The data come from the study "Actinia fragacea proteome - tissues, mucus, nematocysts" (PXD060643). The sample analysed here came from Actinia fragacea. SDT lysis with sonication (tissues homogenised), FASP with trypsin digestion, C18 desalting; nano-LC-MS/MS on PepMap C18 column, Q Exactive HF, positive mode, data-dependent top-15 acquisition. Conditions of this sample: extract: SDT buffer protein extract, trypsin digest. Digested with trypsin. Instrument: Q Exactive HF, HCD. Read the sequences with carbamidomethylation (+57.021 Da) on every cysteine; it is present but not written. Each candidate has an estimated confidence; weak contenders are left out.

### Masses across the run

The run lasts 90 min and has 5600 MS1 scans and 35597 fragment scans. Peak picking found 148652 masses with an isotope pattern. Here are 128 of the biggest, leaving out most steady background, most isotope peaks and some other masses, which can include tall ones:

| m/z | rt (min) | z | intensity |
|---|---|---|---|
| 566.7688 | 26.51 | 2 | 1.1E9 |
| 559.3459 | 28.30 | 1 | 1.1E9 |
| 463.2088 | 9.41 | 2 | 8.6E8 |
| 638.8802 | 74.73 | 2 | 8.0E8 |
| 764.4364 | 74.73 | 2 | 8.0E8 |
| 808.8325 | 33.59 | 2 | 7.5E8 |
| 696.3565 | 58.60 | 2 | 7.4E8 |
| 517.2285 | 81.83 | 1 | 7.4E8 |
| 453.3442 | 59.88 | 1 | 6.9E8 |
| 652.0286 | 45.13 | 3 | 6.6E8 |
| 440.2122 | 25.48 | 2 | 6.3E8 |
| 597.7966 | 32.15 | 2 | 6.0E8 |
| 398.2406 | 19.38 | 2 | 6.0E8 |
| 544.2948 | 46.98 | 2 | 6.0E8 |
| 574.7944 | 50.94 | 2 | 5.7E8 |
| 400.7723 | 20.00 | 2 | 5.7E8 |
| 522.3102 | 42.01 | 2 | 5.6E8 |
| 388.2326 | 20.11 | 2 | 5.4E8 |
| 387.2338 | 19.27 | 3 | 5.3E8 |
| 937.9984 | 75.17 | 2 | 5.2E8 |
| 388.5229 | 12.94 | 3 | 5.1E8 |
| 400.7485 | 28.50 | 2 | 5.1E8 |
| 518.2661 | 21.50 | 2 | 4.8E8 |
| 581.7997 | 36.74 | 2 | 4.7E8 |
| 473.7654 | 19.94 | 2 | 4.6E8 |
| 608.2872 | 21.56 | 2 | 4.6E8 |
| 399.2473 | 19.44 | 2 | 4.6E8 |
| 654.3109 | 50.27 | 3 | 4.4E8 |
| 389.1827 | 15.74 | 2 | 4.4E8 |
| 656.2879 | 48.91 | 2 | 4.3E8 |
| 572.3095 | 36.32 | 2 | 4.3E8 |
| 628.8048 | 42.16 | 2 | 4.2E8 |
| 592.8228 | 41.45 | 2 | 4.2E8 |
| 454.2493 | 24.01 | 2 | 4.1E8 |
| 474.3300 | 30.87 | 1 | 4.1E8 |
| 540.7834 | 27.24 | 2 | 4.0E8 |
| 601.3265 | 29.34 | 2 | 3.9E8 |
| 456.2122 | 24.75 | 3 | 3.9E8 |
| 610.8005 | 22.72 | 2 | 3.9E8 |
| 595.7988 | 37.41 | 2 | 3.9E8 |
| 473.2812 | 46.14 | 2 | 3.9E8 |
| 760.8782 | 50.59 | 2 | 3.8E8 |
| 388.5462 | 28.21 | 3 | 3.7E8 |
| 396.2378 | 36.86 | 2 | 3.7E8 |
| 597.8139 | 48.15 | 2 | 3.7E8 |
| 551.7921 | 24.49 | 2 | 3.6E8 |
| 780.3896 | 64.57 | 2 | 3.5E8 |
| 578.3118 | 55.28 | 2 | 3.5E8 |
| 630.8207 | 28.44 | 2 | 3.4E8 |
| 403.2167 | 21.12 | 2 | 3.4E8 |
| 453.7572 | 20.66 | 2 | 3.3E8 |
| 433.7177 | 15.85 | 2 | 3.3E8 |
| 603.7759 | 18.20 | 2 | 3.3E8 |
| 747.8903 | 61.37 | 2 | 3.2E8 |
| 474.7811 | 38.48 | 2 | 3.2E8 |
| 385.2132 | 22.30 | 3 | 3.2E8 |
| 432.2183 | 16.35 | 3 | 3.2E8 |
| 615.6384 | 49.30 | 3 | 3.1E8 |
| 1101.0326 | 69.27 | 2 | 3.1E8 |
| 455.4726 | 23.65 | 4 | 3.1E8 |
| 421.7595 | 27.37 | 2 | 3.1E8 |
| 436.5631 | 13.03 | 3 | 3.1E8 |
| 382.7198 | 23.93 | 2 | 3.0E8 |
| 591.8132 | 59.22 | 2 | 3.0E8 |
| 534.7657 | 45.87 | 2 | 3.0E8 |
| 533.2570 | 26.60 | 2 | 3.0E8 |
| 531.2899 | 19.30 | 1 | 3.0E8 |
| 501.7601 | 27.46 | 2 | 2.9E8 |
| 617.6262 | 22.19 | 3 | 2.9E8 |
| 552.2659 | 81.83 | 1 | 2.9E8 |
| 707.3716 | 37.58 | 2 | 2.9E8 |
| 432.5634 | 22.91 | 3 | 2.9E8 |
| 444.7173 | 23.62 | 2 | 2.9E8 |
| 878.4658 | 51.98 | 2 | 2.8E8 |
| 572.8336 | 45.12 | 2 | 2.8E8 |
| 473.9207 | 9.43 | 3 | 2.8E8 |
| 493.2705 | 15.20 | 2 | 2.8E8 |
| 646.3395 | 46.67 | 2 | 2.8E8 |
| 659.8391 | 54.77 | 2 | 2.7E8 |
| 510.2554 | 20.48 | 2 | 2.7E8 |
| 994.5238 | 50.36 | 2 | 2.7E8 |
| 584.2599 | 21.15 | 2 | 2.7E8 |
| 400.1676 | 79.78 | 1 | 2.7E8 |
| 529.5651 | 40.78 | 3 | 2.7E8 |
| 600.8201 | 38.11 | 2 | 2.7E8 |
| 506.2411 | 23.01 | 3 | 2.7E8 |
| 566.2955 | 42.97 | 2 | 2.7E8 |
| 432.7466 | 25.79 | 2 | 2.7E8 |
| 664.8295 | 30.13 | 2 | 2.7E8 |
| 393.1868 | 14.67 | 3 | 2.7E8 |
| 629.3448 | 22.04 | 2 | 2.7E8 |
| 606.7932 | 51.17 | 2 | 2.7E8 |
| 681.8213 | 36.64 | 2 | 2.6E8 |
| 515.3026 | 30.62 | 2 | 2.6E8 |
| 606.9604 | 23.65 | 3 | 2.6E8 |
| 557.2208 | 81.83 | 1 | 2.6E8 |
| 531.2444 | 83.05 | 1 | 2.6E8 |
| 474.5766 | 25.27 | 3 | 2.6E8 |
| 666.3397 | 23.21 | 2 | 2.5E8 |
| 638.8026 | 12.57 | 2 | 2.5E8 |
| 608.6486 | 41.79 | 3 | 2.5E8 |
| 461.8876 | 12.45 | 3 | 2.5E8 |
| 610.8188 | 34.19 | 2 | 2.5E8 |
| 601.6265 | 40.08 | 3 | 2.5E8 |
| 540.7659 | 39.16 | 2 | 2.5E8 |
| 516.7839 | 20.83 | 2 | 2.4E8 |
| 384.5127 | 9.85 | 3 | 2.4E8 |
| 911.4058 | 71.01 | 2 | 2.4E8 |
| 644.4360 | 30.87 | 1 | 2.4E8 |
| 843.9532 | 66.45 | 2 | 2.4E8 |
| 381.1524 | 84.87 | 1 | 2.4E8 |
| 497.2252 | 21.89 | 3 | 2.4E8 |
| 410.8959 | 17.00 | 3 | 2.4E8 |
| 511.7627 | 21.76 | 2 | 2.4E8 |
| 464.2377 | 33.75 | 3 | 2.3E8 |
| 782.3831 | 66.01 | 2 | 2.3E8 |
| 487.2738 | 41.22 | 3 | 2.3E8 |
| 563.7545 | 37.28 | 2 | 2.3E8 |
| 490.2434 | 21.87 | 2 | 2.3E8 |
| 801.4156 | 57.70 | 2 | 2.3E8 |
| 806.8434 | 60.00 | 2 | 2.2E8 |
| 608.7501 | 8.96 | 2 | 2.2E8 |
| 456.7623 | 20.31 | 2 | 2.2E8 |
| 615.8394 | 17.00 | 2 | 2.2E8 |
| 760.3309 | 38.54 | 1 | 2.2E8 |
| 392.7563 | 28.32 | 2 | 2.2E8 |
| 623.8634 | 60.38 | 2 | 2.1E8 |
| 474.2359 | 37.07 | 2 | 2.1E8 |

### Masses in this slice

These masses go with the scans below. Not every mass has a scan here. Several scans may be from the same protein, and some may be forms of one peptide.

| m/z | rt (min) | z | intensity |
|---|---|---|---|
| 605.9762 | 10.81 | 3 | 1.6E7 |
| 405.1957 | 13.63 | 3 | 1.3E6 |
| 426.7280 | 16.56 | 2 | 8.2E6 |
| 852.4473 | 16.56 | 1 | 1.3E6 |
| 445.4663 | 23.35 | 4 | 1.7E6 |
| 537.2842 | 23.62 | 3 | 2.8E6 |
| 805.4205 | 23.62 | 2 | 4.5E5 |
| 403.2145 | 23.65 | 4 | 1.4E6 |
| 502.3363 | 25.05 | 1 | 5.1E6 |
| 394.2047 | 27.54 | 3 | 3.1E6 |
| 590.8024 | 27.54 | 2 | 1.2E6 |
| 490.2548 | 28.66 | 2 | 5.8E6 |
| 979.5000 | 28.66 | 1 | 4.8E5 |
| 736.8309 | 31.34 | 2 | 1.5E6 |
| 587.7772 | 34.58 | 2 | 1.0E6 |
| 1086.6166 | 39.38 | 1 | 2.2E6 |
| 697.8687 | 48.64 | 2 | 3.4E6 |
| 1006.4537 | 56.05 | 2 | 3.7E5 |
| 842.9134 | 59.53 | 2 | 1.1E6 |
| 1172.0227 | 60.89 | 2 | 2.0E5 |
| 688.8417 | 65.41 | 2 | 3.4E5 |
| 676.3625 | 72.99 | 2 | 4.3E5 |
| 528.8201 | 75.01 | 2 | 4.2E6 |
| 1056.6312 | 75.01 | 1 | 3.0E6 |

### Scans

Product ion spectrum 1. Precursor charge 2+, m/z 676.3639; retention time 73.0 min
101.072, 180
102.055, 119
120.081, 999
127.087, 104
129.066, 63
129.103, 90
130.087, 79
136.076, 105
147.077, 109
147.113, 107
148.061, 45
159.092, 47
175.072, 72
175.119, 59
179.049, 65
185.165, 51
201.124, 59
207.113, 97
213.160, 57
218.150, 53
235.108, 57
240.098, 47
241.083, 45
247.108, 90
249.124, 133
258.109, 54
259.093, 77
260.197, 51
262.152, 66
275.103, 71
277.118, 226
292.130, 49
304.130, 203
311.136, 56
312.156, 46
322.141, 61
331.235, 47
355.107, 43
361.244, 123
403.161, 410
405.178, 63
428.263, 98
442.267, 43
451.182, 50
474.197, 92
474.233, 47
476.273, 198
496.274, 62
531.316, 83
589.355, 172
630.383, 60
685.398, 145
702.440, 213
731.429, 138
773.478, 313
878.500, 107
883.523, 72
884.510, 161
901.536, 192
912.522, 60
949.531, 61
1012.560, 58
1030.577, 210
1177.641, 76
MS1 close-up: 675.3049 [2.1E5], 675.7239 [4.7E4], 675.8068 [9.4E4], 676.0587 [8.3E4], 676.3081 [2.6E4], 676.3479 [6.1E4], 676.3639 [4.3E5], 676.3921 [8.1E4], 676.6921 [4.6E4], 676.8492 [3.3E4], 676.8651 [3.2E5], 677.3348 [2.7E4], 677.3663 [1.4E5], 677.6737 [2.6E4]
Best match: SSFEQALLDTIK [0.99]
Labelled peaks:
  101.07 immonium Q
  102.06 immonium E
  120.08 immonium F
  129.10 y1-H2O+
  130.09 y1-NH3+
  147.08 a2+
  147.11 y1+
  175.07 b2+
  207.11 internal SF-CO
  235.11 internal SF
  240.10 internal EQ-H2O
  249.12 internal FE-CO
  258.11 internal EQ
  260.20 y2+
  277.12 internal FE
  304.13 b3-H2O+
  322.14 b3+
  361.24 y3+
  405.18 internal FEQ
  442.27 y8-H2O++
  451.18 b4+
  476.27 y4+
  589.36 y5+
  702.44 y6+
  773.48 y7+
  883.52 y8-H2O+
  884.51 y8-NH3+
  901.54 y8+
  1012.56 y9-H2O+
  1030.58 y9+
  1177.64 y10+

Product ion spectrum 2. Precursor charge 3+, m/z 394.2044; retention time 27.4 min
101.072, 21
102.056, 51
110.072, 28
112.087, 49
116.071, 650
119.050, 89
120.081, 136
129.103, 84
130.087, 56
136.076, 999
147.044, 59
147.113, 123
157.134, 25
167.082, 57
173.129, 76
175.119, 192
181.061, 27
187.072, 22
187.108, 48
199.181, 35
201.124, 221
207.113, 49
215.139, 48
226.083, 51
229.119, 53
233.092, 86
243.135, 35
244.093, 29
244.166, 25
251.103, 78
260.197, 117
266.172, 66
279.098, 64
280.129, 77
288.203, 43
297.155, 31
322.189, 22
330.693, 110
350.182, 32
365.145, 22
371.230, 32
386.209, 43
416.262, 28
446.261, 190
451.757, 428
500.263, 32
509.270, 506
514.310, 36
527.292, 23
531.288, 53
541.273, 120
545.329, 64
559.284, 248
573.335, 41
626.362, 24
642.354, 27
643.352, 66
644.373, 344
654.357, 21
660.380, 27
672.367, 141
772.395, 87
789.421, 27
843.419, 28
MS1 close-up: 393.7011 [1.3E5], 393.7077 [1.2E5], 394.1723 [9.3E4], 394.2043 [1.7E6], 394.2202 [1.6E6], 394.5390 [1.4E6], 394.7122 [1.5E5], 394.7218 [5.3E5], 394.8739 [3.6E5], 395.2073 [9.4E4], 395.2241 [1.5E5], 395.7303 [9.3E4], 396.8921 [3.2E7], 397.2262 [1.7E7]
Best match: YDIEESIRR [0.99]
Labelled peaks:
  102.06 immonium E
  112.09 immonium R-NH3
  136.08 immonium Y
  173.13 internal SI-CO
  175.12 y1+
  201.12 internal SI
  215.14 internal IE-CO
  229.12 internal DI
  243.14 internal IE
  251.10 a2+
  266.17 y4++
  279.10 b2+
  330.69 y5++
  386.21 y6-H2O++
  451.76 y7++
  500.26 y8-H2O++
  509.27 y8++
  514.31 y4-NH3+
  643.35 y5-NH3+
  660.38 y5+
  772.40 y6-NH3+
  789.42 y6+

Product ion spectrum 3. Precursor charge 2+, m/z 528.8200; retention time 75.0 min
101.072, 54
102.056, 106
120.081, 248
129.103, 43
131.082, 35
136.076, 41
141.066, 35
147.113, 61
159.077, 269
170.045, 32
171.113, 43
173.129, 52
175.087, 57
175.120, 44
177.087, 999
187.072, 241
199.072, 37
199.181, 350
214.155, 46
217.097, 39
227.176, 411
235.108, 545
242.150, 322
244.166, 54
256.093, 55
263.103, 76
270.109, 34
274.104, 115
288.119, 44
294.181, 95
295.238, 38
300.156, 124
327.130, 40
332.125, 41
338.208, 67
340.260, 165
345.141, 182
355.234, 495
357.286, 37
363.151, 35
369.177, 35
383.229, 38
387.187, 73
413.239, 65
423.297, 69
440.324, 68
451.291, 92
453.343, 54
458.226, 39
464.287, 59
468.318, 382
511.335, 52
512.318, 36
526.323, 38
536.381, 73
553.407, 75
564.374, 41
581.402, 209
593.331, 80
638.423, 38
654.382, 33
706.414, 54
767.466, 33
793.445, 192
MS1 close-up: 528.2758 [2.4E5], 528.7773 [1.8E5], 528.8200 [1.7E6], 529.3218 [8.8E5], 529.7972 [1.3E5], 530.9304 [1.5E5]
Best match: ILLQLIGESA [0.99]
Labelled peaks:
  101.07 immonium Q
  102.06 immonium E
  159.08 y2-H2O+
  171.11 internal IG
  177.09 y2+
  187.07 internal GE
  199.18 a2+
  214.16 internal LQ-CO
  227.18 b2+
  242.15 internal LQ
  256.09 internal GES-H2O
  274.10 internal GES
  288.12 y3-H2O+
  300.16 internal IGE
  340.26 b3+
  345.14 y4-H2O+
  355.23 internal LLQ
  363.15 y4+
  387.19 internal IGES
  413.24 internal LIGE
  440.32 a4+
  451.29 b4-NH3+
  458.23 y5-H2O+
  468.32 b4+
  553.41 a5+
  564.37 b5-NH3+
  581.40 b5+

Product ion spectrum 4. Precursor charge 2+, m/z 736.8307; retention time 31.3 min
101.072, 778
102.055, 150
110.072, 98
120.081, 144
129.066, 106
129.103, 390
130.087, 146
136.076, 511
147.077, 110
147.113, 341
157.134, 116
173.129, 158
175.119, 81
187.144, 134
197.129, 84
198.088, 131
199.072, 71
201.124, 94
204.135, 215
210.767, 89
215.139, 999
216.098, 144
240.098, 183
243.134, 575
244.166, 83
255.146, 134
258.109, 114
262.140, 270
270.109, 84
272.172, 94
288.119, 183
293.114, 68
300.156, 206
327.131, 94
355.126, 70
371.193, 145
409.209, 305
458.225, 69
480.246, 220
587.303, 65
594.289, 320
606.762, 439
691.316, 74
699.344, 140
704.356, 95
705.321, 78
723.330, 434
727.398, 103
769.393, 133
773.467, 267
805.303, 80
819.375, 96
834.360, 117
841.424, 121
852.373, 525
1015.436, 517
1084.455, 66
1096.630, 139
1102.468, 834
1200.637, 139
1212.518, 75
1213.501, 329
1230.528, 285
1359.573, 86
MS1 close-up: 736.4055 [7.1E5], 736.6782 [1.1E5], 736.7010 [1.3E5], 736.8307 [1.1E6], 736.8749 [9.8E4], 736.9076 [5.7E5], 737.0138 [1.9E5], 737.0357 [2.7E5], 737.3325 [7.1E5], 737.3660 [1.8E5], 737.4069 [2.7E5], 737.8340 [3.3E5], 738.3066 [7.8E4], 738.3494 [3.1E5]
Best match: LEQSYEENAFDK [0.99]
Labelled peaks:
  101.07 immonium Q
  102.06 immonium E
  120.08 immonium F
  129.10 y1-H2O+
  130.09 y1-NH3+
  136.08 immonium Y
  147.11 y1+
  198.09 internal QS-H2O
  215.14 a2+
  216.10 internal QS
  240.10 internal EQ-H2O
  243.13 b2+
  258.11 internal EQ
  262.14 y2+
  293.11 internal YE
  371.19 b3+
  409.21 y3+
  458.23 b4+
  480.25 y4+
  594.29 y5+
  606.76 y10-H2O++
  705.32 y6-H2O+
  723.33 y6+
  834.36 y7-H2O+
  852.37 y7+
  1015.44 y8+
  1084.46 y9-H2O+
  1102.47 y9+
  1212.52 y10-H2O+
  1213.50 y10-NH3+
  1230.53 y10+
  1359.57 y11+

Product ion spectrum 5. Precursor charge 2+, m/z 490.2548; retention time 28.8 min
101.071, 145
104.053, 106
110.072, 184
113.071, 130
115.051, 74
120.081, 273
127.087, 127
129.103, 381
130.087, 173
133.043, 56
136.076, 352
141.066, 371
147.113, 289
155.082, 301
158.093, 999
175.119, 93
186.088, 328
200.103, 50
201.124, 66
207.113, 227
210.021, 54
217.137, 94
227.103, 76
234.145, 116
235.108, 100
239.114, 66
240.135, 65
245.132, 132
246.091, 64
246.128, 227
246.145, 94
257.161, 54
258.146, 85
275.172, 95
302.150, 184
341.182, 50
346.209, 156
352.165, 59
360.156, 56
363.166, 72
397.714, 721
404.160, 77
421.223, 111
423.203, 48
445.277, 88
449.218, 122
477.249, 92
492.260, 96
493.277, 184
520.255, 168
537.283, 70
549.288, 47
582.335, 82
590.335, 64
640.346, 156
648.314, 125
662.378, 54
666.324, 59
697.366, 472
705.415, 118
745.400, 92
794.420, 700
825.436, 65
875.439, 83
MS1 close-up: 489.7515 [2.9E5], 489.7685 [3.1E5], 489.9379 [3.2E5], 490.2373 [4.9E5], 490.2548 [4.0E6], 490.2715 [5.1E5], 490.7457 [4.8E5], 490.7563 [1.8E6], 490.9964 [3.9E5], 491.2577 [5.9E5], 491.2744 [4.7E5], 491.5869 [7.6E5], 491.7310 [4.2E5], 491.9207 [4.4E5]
Best match: NAPGFFAQK [0.99]
Labelled peaks:
  101.07 immonium Q
  120.08 immonium F
  127.09 internal PG-CO
  129.10 y1-H2O+
  130.09 y1-NH3+
  147.11 y1+
  155.08 internal PG
  158.09 a2+
  186.09 b2+
  200.10 internal AQ
  257.16 y2-H2O+
  258.15 y2-NH3+
  275.17 y2+
  302.15 internal PGF
  346.21 y3+
  352.17 internal GFF
  397.71 y7++
  423.20 internal GFFA
  449.22 internal PGFF
  493.28 y4+
  520.26 internal PGFFA
  640.35 y5+
  648.31 internal PGFFAQ
  697.37 y6+
  794.42 y7+

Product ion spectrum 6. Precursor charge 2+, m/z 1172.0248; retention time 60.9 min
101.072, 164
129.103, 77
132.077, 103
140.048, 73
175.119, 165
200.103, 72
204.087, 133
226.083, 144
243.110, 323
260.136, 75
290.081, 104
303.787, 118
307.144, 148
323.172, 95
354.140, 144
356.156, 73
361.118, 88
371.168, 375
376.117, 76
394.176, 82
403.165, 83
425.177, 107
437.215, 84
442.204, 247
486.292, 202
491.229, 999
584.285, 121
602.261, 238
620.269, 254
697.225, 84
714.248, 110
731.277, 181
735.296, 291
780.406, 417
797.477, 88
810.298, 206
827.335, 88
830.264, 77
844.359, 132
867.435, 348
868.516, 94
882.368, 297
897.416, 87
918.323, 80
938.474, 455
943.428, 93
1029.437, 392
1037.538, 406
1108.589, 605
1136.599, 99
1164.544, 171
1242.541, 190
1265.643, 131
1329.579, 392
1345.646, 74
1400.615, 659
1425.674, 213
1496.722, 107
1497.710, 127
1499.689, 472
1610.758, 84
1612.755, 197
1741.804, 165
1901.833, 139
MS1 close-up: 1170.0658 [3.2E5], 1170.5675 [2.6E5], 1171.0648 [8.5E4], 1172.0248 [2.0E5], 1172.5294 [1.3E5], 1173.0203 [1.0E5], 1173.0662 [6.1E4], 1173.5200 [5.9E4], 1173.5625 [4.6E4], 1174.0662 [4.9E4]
Best match: NQQACEIVASNVFFDEPSCK [0.99]
Labelled peaks:
  101.07 immonium Q
  129.10 y1-H2O+
  200.10 internal QA
  226.08 b2-NH3+
  243.11 b2+
  290.08 internal CE
  307.14 y2+
  354.14 b3-NH3+
  361.12 internal ACE
  371.17 b3+
  394.18 y3+
  403.17 internal CEI
  425.18 b4-NH3+
  442.20 b4+
  491.23 y4+
  602.26 y5-H2O+
  620.27 y5+
  714.25 b6-NH3+
  731.28 b6+
  735.30 y6+
  827.34 b7-NH3+
  844.36 b7+
  882.37 y7+
  943.43 b8+
  1029.44 y8+
  1242.54 y10+
  1329.58 y11+
  1400.62 y12+
  1499.69 y13+
  1612.76 y14+
  1741.80 y15+
  1901.83 y16+

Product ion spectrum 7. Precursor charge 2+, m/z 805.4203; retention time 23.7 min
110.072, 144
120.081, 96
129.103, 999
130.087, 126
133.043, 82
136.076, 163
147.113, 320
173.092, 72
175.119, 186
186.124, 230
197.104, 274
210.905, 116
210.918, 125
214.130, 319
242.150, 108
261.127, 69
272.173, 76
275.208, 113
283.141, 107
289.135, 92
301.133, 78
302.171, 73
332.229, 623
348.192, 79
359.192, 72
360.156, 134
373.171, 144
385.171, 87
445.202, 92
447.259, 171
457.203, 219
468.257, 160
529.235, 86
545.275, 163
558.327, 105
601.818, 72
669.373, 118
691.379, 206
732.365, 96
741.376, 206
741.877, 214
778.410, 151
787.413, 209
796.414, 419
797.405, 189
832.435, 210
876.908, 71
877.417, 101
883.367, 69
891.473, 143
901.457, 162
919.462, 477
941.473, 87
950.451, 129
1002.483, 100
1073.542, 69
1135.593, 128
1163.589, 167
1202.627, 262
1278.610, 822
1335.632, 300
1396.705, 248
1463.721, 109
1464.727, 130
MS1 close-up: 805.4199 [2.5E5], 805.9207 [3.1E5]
Best match: GRPSVTAYSPFDGKK [0.99]
Labelled peaks:
  120.08 immonium F
  129.10 y1-H2O+
  130.09 y1-NH3+
  136.08 immonium Y
  147.11 y1+
  173.09 internal TA
  186.12 internal GK
  197.10 b2-NH3+
  214.13 b2+
  275.21 y2+
  332.23 y3+
  359.19 internal SVTA
  360.16 internal PFD
  447.26 y4+
  545.28 internal PFDGK
  669.37 b7+
  691.38 y6+
  732.37 b14++
  778.41 y7+
  796.41 p-H2O++
  832.44 b8+
  891.47 a9+
  901.46 b9-H2O+
  919.46 b9+
  941.47 y8+
  1135.59 a11+
  1163.59 b11+
  1278.61 b12+
  1335.63 b13+
  1396.71 y13+
  1463.72 b14+
  1464.73 b14+ 13C

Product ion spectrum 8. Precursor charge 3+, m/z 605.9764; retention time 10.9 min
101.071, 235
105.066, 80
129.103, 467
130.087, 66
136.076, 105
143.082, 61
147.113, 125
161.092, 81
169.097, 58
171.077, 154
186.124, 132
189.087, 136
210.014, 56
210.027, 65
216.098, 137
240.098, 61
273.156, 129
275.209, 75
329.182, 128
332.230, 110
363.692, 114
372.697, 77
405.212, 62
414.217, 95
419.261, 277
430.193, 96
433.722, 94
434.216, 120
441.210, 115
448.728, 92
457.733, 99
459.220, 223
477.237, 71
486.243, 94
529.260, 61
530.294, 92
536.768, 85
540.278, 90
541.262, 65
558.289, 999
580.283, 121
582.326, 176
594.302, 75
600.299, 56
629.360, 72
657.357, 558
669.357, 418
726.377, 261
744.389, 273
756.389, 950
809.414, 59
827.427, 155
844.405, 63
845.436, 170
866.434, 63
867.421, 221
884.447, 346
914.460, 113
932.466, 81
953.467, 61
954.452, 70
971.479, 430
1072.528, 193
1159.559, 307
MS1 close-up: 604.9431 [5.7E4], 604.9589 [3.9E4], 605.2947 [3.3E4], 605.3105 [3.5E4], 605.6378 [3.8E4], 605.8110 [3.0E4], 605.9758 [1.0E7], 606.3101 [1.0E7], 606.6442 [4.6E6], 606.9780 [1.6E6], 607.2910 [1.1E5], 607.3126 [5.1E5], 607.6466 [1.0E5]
Best match: KEDKQ(+0.98)LQQSTADAPQK [0.25]; else KEDKQLQ(+0.98)QSTADAPQK [0.10]; else KEDKQLQQ(+0.98)STADAPQK [0.10]
Labelled peaks for the leading candidate:
  101.07 immonium Q
  129.10 y1-H2O+
  130.09 y1-NH3+
  147.11 y1+
  363.69 b6-NH3++
  540.28 y5-H2O+
  541.26 y5-NH3+
  558.29 y5+
  594.30 b10++
  600.30 p-NH3+++
  726.38 b6-NH3+
  844.41 y15++

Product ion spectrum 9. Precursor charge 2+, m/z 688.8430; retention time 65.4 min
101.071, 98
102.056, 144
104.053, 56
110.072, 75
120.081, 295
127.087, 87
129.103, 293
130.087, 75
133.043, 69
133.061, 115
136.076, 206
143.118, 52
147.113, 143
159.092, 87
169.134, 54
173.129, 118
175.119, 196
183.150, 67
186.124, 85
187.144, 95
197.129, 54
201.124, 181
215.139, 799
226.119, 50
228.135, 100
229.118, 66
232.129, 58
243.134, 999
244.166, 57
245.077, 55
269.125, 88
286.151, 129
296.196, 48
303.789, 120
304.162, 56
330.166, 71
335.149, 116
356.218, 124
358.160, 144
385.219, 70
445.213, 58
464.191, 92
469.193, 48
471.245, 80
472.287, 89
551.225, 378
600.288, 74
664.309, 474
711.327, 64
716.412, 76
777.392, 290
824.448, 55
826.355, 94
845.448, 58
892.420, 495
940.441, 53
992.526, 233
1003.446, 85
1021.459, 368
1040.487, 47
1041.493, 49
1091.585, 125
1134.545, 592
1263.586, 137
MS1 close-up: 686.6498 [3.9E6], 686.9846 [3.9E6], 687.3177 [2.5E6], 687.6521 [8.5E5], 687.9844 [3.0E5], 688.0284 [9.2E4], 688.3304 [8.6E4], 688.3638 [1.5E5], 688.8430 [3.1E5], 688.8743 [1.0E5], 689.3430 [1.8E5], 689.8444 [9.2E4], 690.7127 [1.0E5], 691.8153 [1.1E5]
Best match: IELEDLLSQ(+0.98)CR [0.99]
Labelled peaks:
  102.06 immonium E
  133.04 immonium C(cam)
  173.13 internal LS-CO
  175.12 y1+
  201.12 internal LS
  215.14 a2+
  229.12 internal DL
  243.13 b2+
  245.08 internal ED
  330.17 internal LSQ(+0.98)
  335.15 y2+
  356.22 b3+
  358.16 internal LED
  464.19 y3+
  471.25 internal LEDL
  551.23 y4+
  600.29 b5+
  664.31 y5+
  777.39 y6+
  892.42 y7+
  1003.45 y8-H2O+
  1021.46 y8+
  1134.55 y9+
  1263.59 y10+

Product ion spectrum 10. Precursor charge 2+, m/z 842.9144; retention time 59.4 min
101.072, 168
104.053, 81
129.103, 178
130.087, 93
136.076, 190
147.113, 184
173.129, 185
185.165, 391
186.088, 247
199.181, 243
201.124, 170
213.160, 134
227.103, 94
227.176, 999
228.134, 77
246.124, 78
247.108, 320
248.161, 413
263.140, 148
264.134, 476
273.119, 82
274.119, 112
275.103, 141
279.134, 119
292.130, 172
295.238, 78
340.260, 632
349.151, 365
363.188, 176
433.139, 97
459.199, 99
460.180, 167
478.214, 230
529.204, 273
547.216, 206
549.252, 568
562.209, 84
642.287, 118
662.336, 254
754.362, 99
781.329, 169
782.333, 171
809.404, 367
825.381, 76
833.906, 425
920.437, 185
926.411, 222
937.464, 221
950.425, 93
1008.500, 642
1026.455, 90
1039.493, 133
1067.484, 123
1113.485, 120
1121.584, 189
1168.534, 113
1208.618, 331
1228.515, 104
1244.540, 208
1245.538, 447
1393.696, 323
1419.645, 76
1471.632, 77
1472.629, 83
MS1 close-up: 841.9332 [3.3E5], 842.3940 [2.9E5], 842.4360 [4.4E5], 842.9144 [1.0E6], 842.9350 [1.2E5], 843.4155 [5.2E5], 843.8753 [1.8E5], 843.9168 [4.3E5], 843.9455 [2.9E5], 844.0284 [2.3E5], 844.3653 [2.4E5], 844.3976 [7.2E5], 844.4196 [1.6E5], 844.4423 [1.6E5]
Best match: QYGQSLAQFIADDTK [0.99]
Labelled peaks:
  101.07 a1+
  129.10 y1-H2O+
  130.09 y1-NH3+
  136.08 immonium Y
  147.11 y1+
  173.13 internal SL-CO
  186.09 internal GQ
  201.12 internal SL
  248.16 y2+
  264.13 a2+
  273.12 internal GQS
  274.12 b2-H2O+
  275.10 b2-NH3+
  292.13 b2+
  349.15 b3+
  363.19 y3+
  459.20 b4-H2O+
  460.18 b4-NH3+
  478.21 y4+
  547.22 b5-NH3+
  549.25 y5+
  662.34 y6+
  809.40 y7+
  833.91 p-H2O++
  920.44 y8-NH3+
  937.46 y8+
  1008.50 y9+
  1121.58 y10+
  1208.62 y11+
  1393.70 y13+
  1419.65 b13-H2O+

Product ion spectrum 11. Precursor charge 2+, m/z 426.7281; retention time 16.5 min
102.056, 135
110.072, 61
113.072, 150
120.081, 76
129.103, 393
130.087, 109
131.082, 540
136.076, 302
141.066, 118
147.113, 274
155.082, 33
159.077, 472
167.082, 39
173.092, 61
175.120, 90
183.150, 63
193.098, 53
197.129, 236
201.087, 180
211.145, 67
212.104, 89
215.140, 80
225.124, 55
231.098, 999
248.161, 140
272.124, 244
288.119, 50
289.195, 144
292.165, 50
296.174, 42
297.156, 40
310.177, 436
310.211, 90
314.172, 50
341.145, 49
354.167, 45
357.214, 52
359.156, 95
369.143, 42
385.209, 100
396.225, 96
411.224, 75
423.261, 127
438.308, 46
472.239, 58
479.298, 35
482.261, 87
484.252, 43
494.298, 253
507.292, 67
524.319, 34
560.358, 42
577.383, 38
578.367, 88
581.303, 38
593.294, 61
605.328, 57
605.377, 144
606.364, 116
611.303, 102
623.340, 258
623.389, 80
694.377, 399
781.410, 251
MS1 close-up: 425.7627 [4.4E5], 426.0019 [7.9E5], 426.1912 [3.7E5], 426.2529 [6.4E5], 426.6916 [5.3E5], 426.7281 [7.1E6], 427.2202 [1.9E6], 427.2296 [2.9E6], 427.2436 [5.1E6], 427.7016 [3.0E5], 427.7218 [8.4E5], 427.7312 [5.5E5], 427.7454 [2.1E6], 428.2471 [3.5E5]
Best match: ASAEALYK [0.99]
Labelled peaks:
  102.06 immonium E
  129.10 y1-H2O+
  130.09 y1-NH3+
  131.08 a2+
  136.08 immonium Y
  141.07 b2-H2O+
  147.11 y1+
  159.08 b2+
  173.09 internal AE-CO
  201.09 internal AE
  212.10 b3-H2O+
  272.12 internal AEA
  288.12 internal SAE
  292.17 y2-H2O+
  310.18 y2+
  314.17 internal EAL
  341.15 b4-H2O+
  359.16 b4+
  385.21 internal AEAL
  423.26 y3+
  494.30 y4+
  605.33 y5-H2O+
  623.34 y5+
  694.38 y6+
  781.41 y7+

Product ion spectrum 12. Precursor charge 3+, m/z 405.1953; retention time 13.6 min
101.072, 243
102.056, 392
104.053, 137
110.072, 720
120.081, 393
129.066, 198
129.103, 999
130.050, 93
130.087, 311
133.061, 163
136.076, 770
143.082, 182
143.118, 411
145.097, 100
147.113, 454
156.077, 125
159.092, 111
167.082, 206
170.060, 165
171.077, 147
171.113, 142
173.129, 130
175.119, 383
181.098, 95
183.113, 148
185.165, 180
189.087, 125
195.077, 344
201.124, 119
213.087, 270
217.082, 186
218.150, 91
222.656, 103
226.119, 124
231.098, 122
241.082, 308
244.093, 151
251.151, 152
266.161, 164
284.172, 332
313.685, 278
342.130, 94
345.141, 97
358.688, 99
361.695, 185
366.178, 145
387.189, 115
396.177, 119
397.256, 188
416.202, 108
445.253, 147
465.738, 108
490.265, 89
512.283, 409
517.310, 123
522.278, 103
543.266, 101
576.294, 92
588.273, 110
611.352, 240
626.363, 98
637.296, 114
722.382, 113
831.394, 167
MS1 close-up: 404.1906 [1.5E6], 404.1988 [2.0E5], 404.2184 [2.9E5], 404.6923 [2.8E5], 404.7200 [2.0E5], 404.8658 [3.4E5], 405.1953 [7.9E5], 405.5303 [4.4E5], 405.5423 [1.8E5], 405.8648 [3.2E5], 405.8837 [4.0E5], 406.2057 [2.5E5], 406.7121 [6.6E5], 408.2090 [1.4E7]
Best match: EETDQVDIHK [0.99]
Labelled peaks:
  101.07 immonium Q
  102.06 a1+
  110.07 immonium H
  129.10 y1-H2O+
  130.09 y1-NH3+
  147.11 y1+
  231.10 a2+
  241.08 b2-H2O+
  266.16 y2-H2O+
  284.17 y2+
  342.13 b3-H2O+
  345.14 internal TDQ
  361.70 y6-NH3++
  366.18 internal DIH
  397.26 y3+
  512.28 y4+
  611.35 y5+
  722.38 y6-NH3+

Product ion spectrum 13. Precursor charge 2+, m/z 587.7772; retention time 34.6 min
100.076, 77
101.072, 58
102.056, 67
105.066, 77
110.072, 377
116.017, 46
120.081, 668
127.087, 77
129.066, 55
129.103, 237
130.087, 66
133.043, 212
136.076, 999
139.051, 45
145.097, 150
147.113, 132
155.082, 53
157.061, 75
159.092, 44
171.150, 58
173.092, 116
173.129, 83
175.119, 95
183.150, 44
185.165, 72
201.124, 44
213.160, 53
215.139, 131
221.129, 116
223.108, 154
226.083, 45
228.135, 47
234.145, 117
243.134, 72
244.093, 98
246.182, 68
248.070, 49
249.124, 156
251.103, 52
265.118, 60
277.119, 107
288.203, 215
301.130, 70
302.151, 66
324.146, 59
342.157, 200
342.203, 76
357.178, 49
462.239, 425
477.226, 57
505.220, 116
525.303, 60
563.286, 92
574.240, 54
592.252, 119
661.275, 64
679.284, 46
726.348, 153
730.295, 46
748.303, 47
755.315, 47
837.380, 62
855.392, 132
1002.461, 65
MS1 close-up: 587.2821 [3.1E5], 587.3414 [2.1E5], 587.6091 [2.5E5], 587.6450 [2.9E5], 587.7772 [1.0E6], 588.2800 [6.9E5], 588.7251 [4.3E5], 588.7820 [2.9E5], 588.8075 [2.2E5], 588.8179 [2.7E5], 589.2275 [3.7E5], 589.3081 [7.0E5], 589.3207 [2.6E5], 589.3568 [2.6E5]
Best match: ATFEYTPMSK [0.99]
Labelled peaks:
  102.06 immonium E
  120.08 immonium F
  129.10 y1-H2O+
  130.09 y1-NH3+
  136.08 immonium Y
  145.10 a2+
  147.11 y1+
  155.08 b2-H2O+
  173.09 b2+
  221.13 internal TF-CO
  234.15 y2+
  249.12 internal TF
  265.12 internal YT
  277.12 internal FE
  302.15 b3-H2O+
  462.24 y4+
  563.29 y5+
  726.35 y6+
  837.38 y7-H2O+
  855.39 y7+
  1002.46 y8+

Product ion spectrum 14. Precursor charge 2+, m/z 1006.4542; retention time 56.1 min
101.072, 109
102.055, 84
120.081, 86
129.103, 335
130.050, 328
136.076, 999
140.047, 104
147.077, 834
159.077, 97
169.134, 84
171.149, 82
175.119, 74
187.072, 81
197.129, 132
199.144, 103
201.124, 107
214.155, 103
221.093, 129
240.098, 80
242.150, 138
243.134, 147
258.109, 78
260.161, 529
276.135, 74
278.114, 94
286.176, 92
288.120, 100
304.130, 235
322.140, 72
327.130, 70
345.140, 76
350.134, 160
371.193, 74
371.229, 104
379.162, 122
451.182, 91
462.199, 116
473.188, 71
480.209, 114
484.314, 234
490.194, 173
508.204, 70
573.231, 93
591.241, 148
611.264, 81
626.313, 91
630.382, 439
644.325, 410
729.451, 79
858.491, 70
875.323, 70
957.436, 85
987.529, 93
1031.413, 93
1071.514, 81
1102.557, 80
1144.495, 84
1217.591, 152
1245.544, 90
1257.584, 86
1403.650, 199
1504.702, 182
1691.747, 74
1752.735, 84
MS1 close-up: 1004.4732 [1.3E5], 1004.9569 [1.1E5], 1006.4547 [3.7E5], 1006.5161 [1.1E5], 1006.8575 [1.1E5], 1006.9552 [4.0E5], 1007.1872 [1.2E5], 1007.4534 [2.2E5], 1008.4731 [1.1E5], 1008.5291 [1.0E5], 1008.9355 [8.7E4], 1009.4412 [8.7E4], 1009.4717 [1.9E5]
Best match: GTYGETGEDDEEVKELLQ [0.99]
Labelled peaks:
  101.07 immonium Q
  102.06 immonium E
  130.05 y1-NH3+
  136.08 immonium Y
  147.08 y1+
  159.08 b2+
  187.07 internal GE
  221.09 internal YG
  242.15 y2-H2O+
  243.13 y2-NH3+
  260.16 y2+
  288.12 internal GET
  304.13 b3-H2O+
  322.14 b3+
  345.14 internal GETG
  350.13 internal YGE
  371.23 internal KEL
  379.16 b4+
  451.18 internal TYGE
  473.19 internal DEEV
  480.21 a5+
  484.31 internal KELL
  490.19 b5-H2O+
  508.20 b5+
  591.24 b6-H2O+
  630.38 y5+
  729.45 y6+
  858.49 y7+
  987.53 y8+
  1102.56 y9+
  1217.59 y10+
  1403.65 y12+
  1504.70 y13+
  1752.74 b16+

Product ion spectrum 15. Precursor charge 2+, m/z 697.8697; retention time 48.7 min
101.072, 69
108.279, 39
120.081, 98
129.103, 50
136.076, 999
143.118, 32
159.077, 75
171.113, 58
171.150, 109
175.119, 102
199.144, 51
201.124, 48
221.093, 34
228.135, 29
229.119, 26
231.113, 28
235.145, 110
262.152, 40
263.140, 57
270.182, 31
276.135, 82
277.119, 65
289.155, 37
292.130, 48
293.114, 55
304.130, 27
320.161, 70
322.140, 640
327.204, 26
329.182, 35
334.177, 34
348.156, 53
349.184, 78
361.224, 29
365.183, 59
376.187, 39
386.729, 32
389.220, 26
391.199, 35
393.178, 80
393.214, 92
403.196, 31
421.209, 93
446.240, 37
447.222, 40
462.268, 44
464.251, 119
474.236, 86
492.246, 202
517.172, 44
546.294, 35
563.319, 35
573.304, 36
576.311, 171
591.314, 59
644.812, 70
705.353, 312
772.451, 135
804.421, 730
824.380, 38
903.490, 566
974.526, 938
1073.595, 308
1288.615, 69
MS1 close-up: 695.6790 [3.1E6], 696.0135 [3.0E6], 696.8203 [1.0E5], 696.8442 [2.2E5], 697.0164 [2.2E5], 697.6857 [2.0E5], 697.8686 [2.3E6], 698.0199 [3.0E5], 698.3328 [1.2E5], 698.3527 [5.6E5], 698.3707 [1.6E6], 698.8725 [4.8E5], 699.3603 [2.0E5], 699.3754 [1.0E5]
Best match: TGYVAVVENLSSR [0.99]
Labelled peaks:
  136.08 immonium Y
  143.12 internal VA-CO
  159.08 b2+
  171.11 internal VA
  171.15 internal VV-CO
  175.12 y1+
  199.14 internal VV
  201.12 internal LS
  221.09 internal GY
  228.14 internal NL
  229.12 internal VE
  235.15 internal YV-CO
  262.15 y2+
  263.14 internal YV
  270.18 internal VAV
  304.13 b3-H2O+
  320.16 internal GYV
  322.14 b3+
  334.18 internal YVA
  349.18 y3+
  391.20 internal GYVA
  393.21 a4+
  403.20 b4-H2O+
  421.21 b4+
  462.27 y4+
  464.25 a5+
  474.24 b5-H2O+
  492.25 b5+
  563.32 a6+
  573.30 b6-H2O+
  576.31 y5+
  591.31 b6+
  705.35 y6+
  804.42 y7+
  903.49 y8+
  974.53 y9+
  1073.60 y10+

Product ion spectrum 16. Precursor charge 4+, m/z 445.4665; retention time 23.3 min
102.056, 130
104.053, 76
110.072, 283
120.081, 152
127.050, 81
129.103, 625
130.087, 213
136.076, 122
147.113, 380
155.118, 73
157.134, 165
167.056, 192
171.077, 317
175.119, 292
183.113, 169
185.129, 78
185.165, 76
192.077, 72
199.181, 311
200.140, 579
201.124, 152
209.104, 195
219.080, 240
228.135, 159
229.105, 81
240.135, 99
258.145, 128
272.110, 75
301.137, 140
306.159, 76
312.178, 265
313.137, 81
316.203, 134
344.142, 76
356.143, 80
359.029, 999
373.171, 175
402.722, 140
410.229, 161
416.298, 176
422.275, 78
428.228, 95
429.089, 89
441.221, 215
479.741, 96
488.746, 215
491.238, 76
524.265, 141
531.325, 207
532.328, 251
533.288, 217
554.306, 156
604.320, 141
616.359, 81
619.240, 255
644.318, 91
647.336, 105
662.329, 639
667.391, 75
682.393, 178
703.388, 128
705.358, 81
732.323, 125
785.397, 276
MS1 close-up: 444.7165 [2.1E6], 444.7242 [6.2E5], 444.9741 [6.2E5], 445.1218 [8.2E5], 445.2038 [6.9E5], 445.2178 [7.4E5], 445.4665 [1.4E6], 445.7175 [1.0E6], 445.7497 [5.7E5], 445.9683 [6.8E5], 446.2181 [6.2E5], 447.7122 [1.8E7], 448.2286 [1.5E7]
Best match: DMEKDIAGDTSGHFKK [0.99]
Labelled peaks:
  102.06 immonium E
  104.05 immonium M
  110.07 immonium H
  120.08 immonium F
  129.10 y1-H2O+
  130.09 y1-NH3+
  147.11 y1+
  219.08 a2+
  373.17 internal EKD
  402.72 y7++
  422.28 y3+
  479.74 y9-H2O++
  488.75 y9++
  524.27 y10++
  616.36 y5+
  619.24 b5+
  703.39 y6+
  732.32 b6+

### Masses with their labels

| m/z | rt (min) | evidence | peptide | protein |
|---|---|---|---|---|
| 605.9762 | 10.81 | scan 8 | KEDKQ(+0.98)LQQSTADAPQK (only a guess) | Cell wall protein IFF6-like (A0A6P8IAK3), if the peptide is right |
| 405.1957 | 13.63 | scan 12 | EETDQVDIHK | Annexin (A0A6P8HTJ7) |
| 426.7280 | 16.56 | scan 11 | ASAEALYK | Annexin (A0A6P8HTJ7) |
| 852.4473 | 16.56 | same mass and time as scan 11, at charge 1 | ASAEALYK | Annexin (A0A6P8HTJ7) |
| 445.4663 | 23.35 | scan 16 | DMEKDIAGDTSGHFKK | Annexin (A0A6P8HTJ7) |
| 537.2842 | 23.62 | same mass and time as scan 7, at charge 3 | GRPSVTAYSPFDGKK | Annexin (A0A6P8HTJ7) |
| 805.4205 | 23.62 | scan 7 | GRPSVTAYSPFDGKK | Annexin (A0A6P8HTJ7) |
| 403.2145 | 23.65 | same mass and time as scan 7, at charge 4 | GRPSVTAYSPFDGKK | Annexin (A0A6P8HTJ7) |
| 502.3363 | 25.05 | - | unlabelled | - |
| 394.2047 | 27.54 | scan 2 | YDIEESIRR | Annexin (A0A6P8HTJ7) |
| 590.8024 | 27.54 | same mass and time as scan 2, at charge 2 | YDIEESIRR | Annexin (A0A6P8HTJ7) |
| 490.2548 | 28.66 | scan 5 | NAPGFFAQK | Annexin (A0A6P8HTJ7) |
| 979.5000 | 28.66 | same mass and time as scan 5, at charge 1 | NAPGFFAQK | Annexin (A0A6P8HTJ7) |
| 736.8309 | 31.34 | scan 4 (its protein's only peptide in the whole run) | LEQSYEENAFDK | Metalloendopeptidase (A0A6P8JEU5) (rests on one peptide) |
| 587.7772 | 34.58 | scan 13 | ATFEYTPMSK | Uncharacterized protein LOC116294560 (A0A6P8HR39) |
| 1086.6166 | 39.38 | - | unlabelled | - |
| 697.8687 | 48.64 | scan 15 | TGYVAVVENLSSR | Serine-arginine protein 55-like isoform X1 (A0A6P8ITC6) |
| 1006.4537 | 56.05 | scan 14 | GTYGETGEDDEEVKELLQ | Reticulocalbin-3 (A0A6P8HQ76) |
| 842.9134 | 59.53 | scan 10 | QYGQSLAQFIADDTK | Annexin (A0A6P8HTJ7) |
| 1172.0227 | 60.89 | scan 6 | NQQACEIVASNVFFDEPSCK | Cell wall protein IFF6-like (A0A6P8IAK3) |
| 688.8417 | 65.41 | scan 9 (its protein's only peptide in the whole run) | IELEDLLSQ(+0.98)CR | Tubulin-specific chaperone C-like (A0A6P8HW38) (rests on one peptide) |
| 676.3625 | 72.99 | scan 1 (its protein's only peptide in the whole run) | SSFEQALLDTIK | Sushi, von Willebrand factor type A, EGF and pentraxin domain-containing protein 1-like (A0A6P8IXJ0) (rests on one peptide) |
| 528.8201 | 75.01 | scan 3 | ILLQLIGESA | Annexin (A0A6P8HTJ7) |
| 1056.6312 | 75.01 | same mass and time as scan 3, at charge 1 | ILLQLIGESA | Annexin (A0A6P8HTJ7) |

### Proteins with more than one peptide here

- Scans 2, 3, 5, 7, 10, 11, 12 and 16: 8 peptides of Annexin (LOC116292804, A0A6P8HTJ7, Actinia tenebrosa). These scans cover residues 170-184, 301-316, 327-336, 339-346, 384-392, 411-419, 456-470 and 476-485 of its 485 residues.